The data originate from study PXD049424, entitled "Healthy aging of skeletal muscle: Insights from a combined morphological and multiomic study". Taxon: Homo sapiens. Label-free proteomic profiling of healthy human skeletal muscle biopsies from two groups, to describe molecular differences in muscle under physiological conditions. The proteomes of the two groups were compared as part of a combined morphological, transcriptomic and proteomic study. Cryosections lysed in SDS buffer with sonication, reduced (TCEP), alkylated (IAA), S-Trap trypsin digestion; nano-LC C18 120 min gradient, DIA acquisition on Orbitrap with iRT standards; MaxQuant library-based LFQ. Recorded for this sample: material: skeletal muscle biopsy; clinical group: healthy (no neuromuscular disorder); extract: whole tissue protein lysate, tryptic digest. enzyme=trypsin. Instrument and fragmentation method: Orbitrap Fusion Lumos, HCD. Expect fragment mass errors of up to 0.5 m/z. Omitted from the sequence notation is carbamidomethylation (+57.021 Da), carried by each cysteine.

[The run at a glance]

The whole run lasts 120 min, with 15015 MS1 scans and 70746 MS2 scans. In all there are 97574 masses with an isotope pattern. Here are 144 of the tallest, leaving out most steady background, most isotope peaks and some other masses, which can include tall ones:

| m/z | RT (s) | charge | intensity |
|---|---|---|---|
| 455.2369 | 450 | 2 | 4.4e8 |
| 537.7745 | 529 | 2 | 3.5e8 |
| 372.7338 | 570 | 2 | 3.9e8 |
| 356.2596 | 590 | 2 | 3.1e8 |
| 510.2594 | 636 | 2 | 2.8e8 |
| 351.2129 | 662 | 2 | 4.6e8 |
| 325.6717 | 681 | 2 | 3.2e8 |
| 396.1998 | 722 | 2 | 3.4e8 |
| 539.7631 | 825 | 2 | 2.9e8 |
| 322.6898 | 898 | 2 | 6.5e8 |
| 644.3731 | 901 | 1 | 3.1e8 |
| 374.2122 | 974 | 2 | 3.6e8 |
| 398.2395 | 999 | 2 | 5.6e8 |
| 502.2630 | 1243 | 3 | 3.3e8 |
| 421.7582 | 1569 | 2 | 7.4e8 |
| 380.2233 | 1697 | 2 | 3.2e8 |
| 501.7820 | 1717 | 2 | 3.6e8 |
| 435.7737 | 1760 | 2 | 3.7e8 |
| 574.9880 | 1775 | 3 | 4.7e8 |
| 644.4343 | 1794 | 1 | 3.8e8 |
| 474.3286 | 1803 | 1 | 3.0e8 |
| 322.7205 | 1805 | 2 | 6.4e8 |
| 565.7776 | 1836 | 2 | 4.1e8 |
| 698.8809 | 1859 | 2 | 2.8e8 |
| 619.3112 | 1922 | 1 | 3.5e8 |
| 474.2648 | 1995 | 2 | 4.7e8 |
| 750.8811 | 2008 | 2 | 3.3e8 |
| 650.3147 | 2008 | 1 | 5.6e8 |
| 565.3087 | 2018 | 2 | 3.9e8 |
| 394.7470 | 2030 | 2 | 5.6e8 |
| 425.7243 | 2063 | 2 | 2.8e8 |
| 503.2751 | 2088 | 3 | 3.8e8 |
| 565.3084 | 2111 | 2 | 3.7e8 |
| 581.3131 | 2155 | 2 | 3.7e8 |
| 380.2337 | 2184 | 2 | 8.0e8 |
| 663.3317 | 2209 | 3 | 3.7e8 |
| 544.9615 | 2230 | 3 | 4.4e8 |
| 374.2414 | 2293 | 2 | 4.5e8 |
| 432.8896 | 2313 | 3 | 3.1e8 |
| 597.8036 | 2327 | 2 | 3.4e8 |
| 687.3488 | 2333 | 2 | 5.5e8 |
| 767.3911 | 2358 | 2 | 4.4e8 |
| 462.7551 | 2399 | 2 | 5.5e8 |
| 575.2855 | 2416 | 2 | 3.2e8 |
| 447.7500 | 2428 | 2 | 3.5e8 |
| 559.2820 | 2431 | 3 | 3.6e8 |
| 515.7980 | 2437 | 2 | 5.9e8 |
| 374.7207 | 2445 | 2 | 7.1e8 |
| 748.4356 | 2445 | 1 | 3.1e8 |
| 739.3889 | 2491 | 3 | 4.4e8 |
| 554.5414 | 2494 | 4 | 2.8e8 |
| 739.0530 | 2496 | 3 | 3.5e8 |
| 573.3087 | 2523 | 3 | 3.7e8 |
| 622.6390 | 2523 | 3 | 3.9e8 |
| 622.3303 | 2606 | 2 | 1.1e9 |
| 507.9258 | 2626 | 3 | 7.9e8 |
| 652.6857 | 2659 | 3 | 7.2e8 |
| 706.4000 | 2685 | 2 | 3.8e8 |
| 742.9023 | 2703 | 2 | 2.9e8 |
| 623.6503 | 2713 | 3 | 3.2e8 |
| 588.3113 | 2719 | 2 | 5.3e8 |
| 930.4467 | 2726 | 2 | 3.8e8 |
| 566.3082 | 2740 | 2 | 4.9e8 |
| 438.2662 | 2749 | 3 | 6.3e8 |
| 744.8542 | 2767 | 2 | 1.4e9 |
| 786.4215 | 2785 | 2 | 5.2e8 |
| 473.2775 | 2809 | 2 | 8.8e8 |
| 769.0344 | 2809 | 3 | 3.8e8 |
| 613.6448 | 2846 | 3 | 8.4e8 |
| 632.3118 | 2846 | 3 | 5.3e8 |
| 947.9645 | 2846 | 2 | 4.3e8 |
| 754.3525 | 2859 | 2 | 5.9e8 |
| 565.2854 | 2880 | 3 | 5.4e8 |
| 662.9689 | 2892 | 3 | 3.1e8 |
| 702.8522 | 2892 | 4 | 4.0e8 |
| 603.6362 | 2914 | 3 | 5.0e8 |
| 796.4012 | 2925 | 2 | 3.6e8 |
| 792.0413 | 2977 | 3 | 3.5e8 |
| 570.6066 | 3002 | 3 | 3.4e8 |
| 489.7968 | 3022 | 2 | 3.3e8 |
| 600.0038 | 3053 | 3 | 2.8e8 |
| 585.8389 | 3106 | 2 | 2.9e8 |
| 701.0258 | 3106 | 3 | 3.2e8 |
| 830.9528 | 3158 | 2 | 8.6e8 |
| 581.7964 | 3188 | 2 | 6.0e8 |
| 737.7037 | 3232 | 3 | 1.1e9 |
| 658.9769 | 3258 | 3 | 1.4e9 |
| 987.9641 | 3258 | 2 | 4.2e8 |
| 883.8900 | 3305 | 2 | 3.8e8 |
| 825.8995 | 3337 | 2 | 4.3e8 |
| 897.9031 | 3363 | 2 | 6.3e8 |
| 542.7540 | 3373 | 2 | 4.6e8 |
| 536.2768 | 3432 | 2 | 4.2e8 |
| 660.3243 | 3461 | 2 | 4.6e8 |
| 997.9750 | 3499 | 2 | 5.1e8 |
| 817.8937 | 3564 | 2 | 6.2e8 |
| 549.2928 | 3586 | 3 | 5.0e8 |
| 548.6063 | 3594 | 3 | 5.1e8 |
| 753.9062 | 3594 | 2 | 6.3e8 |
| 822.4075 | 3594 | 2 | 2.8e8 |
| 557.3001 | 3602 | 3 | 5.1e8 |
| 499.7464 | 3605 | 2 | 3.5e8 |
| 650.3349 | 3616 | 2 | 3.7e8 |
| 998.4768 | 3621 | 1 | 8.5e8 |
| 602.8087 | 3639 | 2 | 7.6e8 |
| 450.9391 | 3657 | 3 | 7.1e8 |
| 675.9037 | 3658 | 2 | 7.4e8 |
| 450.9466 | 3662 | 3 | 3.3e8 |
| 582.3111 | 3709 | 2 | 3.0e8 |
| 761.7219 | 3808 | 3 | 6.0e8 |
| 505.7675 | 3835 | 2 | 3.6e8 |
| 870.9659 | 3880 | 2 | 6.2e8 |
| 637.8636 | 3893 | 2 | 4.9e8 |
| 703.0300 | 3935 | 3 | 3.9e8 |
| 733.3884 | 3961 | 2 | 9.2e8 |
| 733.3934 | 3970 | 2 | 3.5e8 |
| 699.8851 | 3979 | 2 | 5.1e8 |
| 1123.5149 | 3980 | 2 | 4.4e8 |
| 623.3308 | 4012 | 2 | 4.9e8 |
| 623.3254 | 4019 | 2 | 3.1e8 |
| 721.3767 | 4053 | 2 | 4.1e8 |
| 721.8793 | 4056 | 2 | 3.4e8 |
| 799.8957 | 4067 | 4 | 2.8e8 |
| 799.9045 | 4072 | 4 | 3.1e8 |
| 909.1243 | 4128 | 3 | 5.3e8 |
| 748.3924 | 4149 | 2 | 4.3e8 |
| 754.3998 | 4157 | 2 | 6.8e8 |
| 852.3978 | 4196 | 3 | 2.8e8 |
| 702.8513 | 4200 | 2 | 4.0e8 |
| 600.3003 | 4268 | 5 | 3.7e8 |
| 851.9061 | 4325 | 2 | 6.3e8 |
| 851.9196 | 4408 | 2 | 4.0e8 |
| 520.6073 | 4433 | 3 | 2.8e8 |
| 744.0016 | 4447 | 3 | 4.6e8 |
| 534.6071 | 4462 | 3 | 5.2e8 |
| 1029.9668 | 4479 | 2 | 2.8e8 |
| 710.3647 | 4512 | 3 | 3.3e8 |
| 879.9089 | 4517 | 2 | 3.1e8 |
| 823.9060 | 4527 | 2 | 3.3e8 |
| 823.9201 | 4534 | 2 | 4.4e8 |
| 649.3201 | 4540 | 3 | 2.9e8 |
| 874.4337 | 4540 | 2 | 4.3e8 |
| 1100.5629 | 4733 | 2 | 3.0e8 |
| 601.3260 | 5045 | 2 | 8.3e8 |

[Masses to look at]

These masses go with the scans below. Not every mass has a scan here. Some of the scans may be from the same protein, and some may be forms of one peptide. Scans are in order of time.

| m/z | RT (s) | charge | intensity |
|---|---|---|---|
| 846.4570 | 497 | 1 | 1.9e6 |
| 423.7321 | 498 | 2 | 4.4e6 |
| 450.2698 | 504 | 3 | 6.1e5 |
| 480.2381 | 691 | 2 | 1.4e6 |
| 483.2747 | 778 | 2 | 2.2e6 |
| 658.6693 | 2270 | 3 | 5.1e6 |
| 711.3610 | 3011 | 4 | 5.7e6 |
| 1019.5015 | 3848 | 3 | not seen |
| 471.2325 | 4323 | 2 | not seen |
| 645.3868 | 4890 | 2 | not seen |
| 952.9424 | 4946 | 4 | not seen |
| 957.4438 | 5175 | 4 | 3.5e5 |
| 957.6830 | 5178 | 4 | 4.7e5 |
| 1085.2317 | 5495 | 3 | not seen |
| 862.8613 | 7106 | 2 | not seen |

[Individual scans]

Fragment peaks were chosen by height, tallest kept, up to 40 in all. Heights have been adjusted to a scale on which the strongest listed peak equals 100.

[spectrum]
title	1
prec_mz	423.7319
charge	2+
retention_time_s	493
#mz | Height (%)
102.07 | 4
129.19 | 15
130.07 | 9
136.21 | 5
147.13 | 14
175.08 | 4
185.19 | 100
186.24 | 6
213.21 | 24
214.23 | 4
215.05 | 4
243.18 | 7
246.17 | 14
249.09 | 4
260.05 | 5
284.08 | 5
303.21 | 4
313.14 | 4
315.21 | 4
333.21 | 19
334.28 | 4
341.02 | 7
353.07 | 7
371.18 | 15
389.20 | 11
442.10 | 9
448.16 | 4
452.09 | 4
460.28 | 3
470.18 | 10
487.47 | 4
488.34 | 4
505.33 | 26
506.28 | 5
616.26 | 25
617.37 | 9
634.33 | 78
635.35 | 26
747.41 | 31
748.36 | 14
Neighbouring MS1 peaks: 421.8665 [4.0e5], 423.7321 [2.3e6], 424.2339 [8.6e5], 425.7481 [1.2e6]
Best match: VLEGDSVK, near certain, 99%
From: Myotilin (MYOT, Q9UBF9)
Peak assignments: 185.19 is a2, 634.33 is y6, 747.41 is y7, 505.33 is y5, 635.35 is y6 M+1, 616.26 is y6-H2O, 213.21 is b2, 333.21 is y3, 129.19 is y1-H2O, 246.17 is y2, 147.13 is y1, 748.36 is y7 M+1, 617.37 is y6-H2O M+1, 506.28 is y5 M+1, 315.21 is y3-H2O, 488.34 is y5-NH3

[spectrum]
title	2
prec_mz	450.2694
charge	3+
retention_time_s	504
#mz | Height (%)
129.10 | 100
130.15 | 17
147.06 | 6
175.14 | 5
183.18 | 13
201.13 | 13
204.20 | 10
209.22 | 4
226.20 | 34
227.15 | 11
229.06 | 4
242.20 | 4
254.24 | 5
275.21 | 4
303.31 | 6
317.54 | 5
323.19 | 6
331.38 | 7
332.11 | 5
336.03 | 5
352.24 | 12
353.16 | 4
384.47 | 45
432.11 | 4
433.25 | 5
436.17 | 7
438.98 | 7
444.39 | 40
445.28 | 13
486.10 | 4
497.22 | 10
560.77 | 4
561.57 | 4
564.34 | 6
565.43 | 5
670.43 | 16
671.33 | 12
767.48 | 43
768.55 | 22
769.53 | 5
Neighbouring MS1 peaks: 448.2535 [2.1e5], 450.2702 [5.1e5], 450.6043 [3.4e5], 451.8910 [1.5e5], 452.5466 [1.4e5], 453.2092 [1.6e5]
Best match: EVKPKPPQLQGK, near certain, 99%
From: Triadin (TRDN, Q13061)
Peak assignments: 129.10 is y1-H2O, 384.47 is y7++, 767.48 is y7, 444.39 is precursor-H2O+++, 768.55 is y7 M+1, 670.43 is y6, 201.13 is a2, 445.28 is y4, 204.20 is y2, 497.22 is y9++, 147.06 is y1, 229.06 is b2

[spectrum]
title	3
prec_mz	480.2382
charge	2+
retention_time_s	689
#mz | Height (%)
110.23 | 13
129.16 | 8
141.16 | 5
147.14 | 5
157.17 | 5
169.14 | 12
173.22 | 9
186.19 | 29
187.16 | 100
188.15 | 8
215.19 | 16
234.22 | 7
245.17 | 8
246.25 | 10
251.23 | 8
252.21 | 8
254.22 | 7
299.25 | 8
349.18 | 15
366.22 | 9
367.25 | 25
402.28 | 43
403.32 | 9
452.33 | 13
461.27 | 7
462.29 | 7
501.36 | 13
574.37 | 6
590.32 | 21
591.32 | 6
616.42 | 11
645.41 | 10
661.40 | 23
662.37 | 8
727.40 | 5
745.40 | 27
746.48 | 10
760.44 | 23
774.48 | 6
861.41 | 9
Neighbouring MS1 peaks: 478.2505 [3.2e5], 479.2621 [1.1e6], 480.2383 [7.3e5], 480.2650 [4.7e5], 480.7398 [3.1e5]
Best match: DVEDVPASK, near certain, 99%
From: Triadin (TRDN, Q13061)
Peak assignments: 187.16 is a2, 402.28 is y4, 745.40 is y7, 215.19 is b2, 501.36 is y5, 616.42 is y6, 746.48 is y7 M+1, 403.32 is y4 M+1, 129.16 is y1-H2O, 251.23 is y5++, 234.22 is y2, 147.14 is y1, 727.40 is y7-H2O

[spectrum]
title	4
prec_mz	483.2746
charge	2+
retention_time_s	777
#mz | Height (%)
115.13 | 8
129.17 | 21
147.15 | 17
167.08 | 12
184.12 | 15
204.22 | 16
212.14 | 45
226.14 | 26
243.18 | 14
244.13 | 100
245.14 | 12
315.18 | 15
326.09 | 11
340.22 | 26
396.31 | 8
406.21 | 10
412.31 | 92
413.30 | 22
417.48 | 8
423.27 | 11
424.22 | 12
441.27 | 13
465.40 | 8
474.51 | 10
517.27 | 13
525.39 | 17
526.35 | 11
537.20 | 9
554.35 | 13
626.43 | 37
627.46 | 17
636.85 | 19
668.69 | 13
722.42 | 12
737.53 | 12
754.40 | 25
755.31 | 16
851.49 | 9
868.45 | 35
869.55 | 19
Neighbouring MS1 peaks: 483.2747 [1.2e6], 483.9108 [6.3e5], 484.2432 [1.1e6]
Best match: PNQTLPAPK, near certain, 99%
From: Myotilin (MYOT, Q9UBF9)
Peak assignments: 244.13 is y2, 412.31 is y4, 212.14 is b2, 626.43 is y6, 868.45 is y8, 226.14 is y2-H2O, 340.22 is b3, 754.40 is y7, 413.30 is y4 M+1, 129.17 is y1-H2O, 869.55 is y8 M+1, 147.15 is y1, 525.39 is y5, 627.46 is y6 M+1, 184.12 is a2, 315.18 is y3, 441.27 is b4, 554.35 is b5, 424.22 is b4-NH3, 722.42 is b7, 423.27 is b4-H2O, 474.51 is precursor-H2O++, 851.49 is y8-NH3

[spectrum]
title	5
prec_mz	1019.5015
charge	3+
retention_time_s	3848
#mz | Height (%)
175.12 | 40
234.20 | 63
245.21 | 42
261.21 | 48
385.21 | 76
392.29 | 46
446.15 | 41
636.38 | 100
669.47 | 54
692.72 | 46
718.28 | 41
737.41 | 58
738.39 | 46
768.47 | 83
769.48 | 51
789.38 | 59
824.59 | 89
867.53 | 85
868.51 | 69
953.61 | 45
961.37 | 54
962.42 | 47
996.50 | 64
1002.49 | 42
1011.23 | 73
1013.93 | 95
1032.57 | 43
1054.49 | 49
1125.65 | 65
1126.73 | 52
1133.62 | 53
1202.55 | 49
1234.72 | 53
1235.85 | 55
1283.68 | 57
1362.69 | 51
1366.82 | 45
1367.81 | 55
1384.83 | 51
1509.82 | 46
Best match: RLDVGGAVVEESATYFQTTAHSTPFSASK, near certain, 99%
From: Muscular LMNA-interacting protein (MLIP, Q5VWP3)
Peak assignments: 636.38 is y6, 1013.93 is precursor-H2O+++, 824.59 is y8, 867.53 is b9, 768.47 is b8, 385.21 is b3, 1125.65 is b11, 996.50 is b10, 234.20 is y2, 737.41 is y7, 1283.68 is b13, 669.47 is b7, 961.37 is y9, 1133.62 is y11, 1234.72 is y12, 1126.73 is b11 M+1, 769.48 is b8 M+1, 1384.83 is b14, 1362.69 is y13, 692.72 is b14++, 392.29 is y4, 1509.82 is y14, 953.61 is b18-H2O++, 1032.57 is y10

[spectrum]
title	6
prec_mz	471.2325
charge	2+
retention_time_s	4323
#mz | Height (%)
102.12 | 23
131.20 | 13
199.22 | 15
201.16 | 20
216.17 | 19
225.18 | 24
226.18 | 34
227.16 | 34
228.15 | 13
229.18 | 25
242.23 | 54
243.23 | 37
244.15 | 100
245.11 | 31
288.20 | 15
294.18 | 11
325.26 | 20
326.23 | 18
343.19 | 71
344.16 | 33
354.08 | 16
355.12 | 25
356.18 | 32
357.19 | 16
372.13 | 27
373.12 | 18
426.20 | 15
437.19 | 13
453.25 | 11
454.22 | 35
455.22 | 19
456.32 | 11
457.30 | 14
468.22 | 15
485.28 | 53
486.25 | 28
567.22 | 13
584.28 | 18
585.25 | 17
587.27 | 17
Best match: EIDPDQPK, near certain, 98%
From: Integrator complex subunit 6-like (INTS6L, Q5JSJ4)
Peak assignments: 244.15 is y2, 227.16 is y2-NH3, 226.18 is y2-H2O, 372.13 is y3, 225.18 is b2-H2O, 102.12 is a1, 584.28 is y5, 437.19 is b4-H2O, 567.22 is y5-NH3

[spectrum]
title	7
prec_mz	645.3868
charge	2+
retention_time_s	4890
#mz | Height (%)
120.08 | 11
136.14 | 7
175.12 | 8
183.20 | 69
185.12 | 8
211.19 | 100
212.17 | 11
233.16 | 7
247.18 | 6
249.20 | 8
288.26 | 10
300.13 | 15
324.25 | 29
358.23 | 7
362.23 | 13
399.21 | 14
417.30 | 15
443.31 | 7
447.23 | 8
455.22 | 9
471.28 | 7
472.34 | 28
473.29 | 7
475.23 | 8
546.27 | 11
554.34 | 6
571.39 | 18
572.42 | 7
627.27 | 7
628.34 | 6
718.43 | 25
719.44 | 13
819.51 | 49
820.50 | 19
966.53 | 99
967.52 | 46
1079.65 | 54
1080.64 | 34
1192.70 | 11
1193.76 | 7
Best match: PLIFTFVPTVR, near certain, 99%
From: Muscular LMNA-interacting protein (MLIP, Q5VWP3)
Peak assignments: 211.19 is b2, 966.53 is y8, 183.20 is a2, 1079.65 is y9, 819.51 is y7, 967.52 is y8 M+1, 1080.64 is y9 M+1, 324.25 is b3, 472.34 is y4, 718.43 is y6, 820.50 is y7 M+1, 571.39 is y5, 120.08 is imm. F, 1192.70 is y10, 455.22 is y4-NH3, 175.12 is y1, 471.28 is b4, 358.23 is y3-NH3, 443.31 is a4, 1193.76 is y10 M+1, 473.29 is y4 M+1

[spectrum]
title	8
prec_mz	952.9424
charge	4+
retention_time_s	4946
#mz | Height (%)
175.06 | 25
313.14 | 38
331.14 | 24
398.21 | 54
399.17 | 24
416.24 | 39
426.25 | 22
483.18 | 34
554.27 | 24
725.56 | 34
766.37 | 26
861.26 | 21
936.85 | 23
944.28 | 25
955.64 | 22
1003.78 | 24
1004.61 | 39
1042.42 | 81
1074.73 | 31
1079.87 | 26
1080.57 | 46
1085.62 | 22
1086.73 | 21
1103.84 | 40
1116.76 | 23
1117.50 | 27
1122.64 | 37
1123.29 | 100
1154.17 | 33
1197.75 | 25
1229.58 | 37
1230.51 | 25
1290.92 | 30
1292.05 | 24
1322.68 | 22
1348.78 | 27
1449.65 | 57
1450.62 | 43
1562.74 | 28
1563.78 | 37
Best match: EGSGIGAIDSNLDWSHNFTNMLGYTD(-18.01)HQFTELTR, long shot, 25%; EGSGIGAIDSNLDWSHNFTNMLGYT(-18.01)DHQFTELTR, long shot, 10%
From: Citrate synthase, mitochondrial (CS, O75390), if the peptide is right
Peak assignments, assuming the first: 1042.42 is y26+++, 1449.65 is y12, 1450.62 is y12 M+1, 1103.84 is y28+++, 416.24 is a5, 313.14 is b4-H2O, 1122.64 is y29+++, 1229.58 is y10 or b13, 483.18 is b6-H2O, 725.56 is y12++, 1154.17 is y19++, 1290.92 is y21++ or b24++, 1562.74 is y13, 766.37 is y6, 1079.87 is y27+++, 175.06 is y1, 1197.75 is y20++, 554.27 is b7-H2O, 331.14 is b4, 1003.78 is y25+++, 936.85 is y23+++, 1085.62 is y18++, 426.25 is b5-H2O

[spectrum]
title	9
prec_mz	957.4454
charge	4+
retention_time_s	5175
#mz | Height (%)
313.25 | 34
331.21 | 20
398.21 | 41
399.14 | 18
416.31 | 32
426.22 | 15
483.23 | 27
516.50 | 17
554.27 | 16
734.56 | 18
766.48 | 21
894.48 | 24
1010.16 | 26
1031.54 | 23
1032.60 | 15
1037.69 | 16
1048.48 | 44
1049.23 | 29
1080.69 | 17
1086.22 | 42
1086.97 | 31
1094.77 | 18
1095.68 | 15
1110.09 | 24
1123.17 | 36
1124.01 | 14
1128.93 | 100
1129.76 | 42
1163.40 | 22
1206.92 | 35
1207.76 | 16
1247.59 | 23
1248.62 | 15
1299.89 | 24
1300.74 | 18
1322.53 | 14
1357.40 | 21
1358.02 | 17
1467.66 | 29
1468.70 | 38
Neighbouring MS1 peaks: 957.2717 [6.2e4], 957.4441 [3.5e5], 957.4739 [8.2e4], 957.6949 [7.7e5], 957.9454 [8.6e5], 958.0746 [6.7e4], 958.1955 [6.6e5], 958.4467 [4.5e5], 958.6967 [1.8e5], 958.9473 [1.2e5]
Best match: EGSGIGAIDSNLDWSHNFTNMLGYTDHQFTELTR, near certain, 99%
From: Citrate synthase, mitochondrial (CS, O75390)
Peak assignments: 1128.93 is y29+++, 1048.48 is y26+++, 1086.22 is y27+++, 1206.92 is y20++, 1467.66 is y12, 483.23 is b6-H2O, 1010.16 is y25+++, 894.48 is y7, 1299.89 is y21++, 1031.54 is y8, 1247.59 is y10, 1163.40 is y19++, 766.48 is y6, 1357.40 is y22++, 331.21 is b4, 734.56 is y12++, 1094.77 is y18++, 516.50 is y8++, 1037.69 is y17++, 554.27 is b7-H2O, 426.22 is b5-H2O, 1248.62 is y10 M+1, 1032.60 is y8 M+1

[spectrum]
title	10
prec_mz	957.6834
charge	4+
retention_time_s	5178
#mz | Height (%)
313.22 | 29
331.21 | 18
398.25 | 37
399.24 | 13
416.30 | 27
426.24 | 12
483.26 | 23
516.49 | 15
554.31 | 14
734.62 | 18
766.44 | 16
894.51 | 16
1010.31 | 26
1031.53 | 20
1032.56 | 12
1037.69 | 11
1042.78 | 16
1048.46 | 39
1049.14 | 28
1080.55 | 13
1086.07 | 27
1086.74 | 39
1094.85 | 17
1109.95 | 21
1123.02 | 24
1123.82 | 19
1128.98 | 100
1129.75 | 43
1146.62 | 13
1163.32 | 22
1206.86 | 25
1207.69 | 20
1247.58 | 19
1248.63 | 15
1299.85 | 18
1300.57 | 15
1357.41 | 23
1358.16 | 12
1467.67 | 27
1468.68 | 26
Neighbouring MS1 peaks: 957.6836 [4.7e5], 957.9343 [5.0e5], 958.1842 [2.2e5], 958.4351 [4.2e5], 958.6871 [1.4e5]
Best match: EGSGIGAIDSNLDWSHN(+0.98)FTNMLGYTDHQFTELTR, toss-up, 45%; EGSGIGAIDSNLDWSHNFTN(+0.98)MLGYTDHQFTELTR, long shot, 20%; EGSGIGAIDSN(+0.98)LDWSHNFTNMLGYTDHQFTELTR, long shot, 10%; EGSGIGAIDSNLDWSHNFTNMLGYTDHQFTELTR isolated at M+1, long shot, 5%
From: Citrate synthase, mitochondrial (CS, O75390), if the peptide is right
Peak assignments, assuming the first: 1128.98 is y29+++, 1048.46 is y26+++, 313.22 is b4-H2O, 416.30 is a5, 1086.07 is y18-H2O++ or y27+++, 1467.67 is y12 or b27++, 1010.31 is y25+++, 1206.86 is y20++, 483.26 is b6-H2O, 1357.41 is y22++, 1109.95 is y28+++, 1031.53 is y8, 1247.58 is y10, 734.62 is y12++, 331.21 is b4, 1094.85 is y18++, 894.51 is y7, 766.44 is y6, 516.49 is y8++, 1300.57 is y21++, 1248.63 is y10 M+1, 554.31 is b7-H2O, 1146.62 is y9, 426.24 is b5-H2O, 1032.56 is y8 M+1, 1037.69 is y17++

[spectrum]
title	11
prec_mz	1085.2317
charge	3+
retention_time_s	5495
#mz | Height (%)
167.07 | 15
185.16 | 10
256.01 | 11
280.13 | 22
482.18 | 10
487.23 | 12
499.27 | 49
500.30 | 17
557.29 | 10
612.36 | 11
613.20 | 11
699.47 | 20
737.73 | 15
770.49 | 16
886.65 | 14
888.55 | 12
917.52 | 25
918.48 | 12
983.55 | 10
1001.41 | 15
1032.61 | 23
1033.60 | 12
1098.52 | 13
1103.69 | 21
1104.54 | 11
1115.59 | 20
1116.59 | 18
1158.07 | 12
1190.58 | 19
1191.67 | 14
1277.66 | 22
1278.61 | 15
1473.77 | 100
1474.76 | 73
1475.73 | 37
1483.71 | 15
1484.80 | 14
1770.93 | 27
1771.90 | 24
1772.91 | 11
Best match: ASSQLSGQELNPSALPSLPVSSADFASLPNLR, very likely, 90%
From: Muscular LMNA-interacting protein (MLIP, Q5VWP3)
Peak assignments: 1473.77 is y14, 1474.76 is y14 M+1, 499.27 is y4, 1770.93 is y17, 917.52 is y8, 1771.90 is y17 M+1, 1032.61 is y9 or b21++, 1277.66 is y12, 1103.69 is y10, 1115.59 is b11, 699.47 is y6, 1190.58 is y11, 1116.59 is b11 M+1, 500.30 is y4 M+1, 770.49 is y7, 1001.41 is b10, 737.73 is y14++, 1278.61 is y12 M+1, 1483.71 is b15, 1484.80 is b15 M+1, 1191.67 is y11 M+1, 1098.52 is b11-NH3, 918.48 is y8 M+1, 487.23 is b5, 888.55 is b9, 1104.54 is y10 M+1, 612.36 is y5, 983.55 is b10-H2O, 482.18 is y4-NH3, 557.29 is b6-NH3

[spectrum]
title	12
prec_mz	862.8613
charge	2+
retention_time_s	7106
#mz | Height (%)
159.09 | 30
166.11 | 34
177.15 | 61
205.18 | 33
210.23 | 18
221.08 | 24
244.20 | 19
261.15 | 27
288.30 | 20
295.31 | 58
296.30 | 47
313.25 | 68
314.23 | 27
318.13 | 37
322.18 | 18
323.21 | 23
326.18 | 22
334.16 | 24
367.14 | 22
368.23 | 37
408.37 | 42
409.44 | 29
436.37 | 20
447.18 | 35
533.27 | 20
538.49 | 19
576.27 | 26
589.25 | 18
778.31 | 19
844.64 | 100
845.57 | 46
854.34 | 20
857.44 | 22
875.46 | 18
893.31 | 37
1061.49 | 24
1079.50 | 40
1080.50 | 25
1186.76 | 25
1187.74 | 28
Best match: DAMEETTDWIYGFF, near certain, 99%
From: Triadin (TRDN, Q13061)
Peak assignments: 313.25 is y2, 1079.50 is b9, 893.31 is b8, 318.13 is b3, 447.18 is b4, 166.11 is y1, 576.27 is b5, 1080.50 is b9 M+1, 1061.49 is b9-H2O, 533.27 is y4, 778.31 is b7

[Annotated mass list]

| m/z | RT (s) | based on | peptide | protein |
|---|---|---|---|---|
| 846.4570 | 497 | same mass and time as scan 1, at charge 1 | VLEGDSVK | MYOT |
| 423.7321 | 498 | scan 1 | VLEGDSVK | MYOT |
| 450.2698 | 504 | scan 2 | EVKPKPPQLQGK | TRDN |
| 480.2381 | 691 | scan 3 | DVEDVPASK | TRDN |
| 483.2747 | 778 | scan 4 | PNQTLPAPK | MYOT |
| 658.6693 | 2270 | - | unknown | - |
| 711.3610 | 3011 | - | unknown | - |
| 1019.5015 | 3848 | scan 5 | RLDVGGAVVEESATYFQTTAHSTPFSASK | MLIP |
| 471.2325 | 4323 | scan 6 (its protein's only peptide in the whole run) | EIDPDQPK | INTS6L (rests on one peptide) |
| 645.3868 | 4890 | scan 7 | PLIFTFVPTVR | MLIP |
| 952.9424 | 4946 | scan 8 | EGSGIGAIDSNLDWSHNFTNMLGYTD(-18.01)HQFTELTR (only a guess) | CS, if the peptide is right |
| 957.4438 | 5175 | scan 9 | EGSGIGAIDSNLDWSHNFTNMLGYTDHQFTELTR | CS |
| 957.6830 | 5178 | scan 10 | EGSGIGAIDSNLDWSHN(+0.98)FTNMLGYTDHQFTELTR (only a guess) | CS, if the peptide is right |
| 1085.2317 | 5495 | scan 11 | ASSQLSGQELNPSALPSLPVSSADFASLPNLR | MLIP |
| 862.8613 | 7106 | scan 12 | DAMEETTDWIYGFF | TRDN |

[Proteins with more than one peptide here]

- Scans 1 and 4: 2 peptides of Myotilin (MYOT, Q9UBF9). These scans cover residues 360-367 and 444-452 of its 498 residues.
- Scans 2, 3 and 12: 3 peptides of Triadin (TRDN, Q13061). These scans cover residues 94-107, 506-517 and 660-668 of its 729 residues.
- Scans 5, 7 and 11: 3 peptides of Muscular LMNA-interacting protein (MLIP, Q5VWP3). These scans cover residues 42-52, 263-291 and 627-658 of its 993 residues.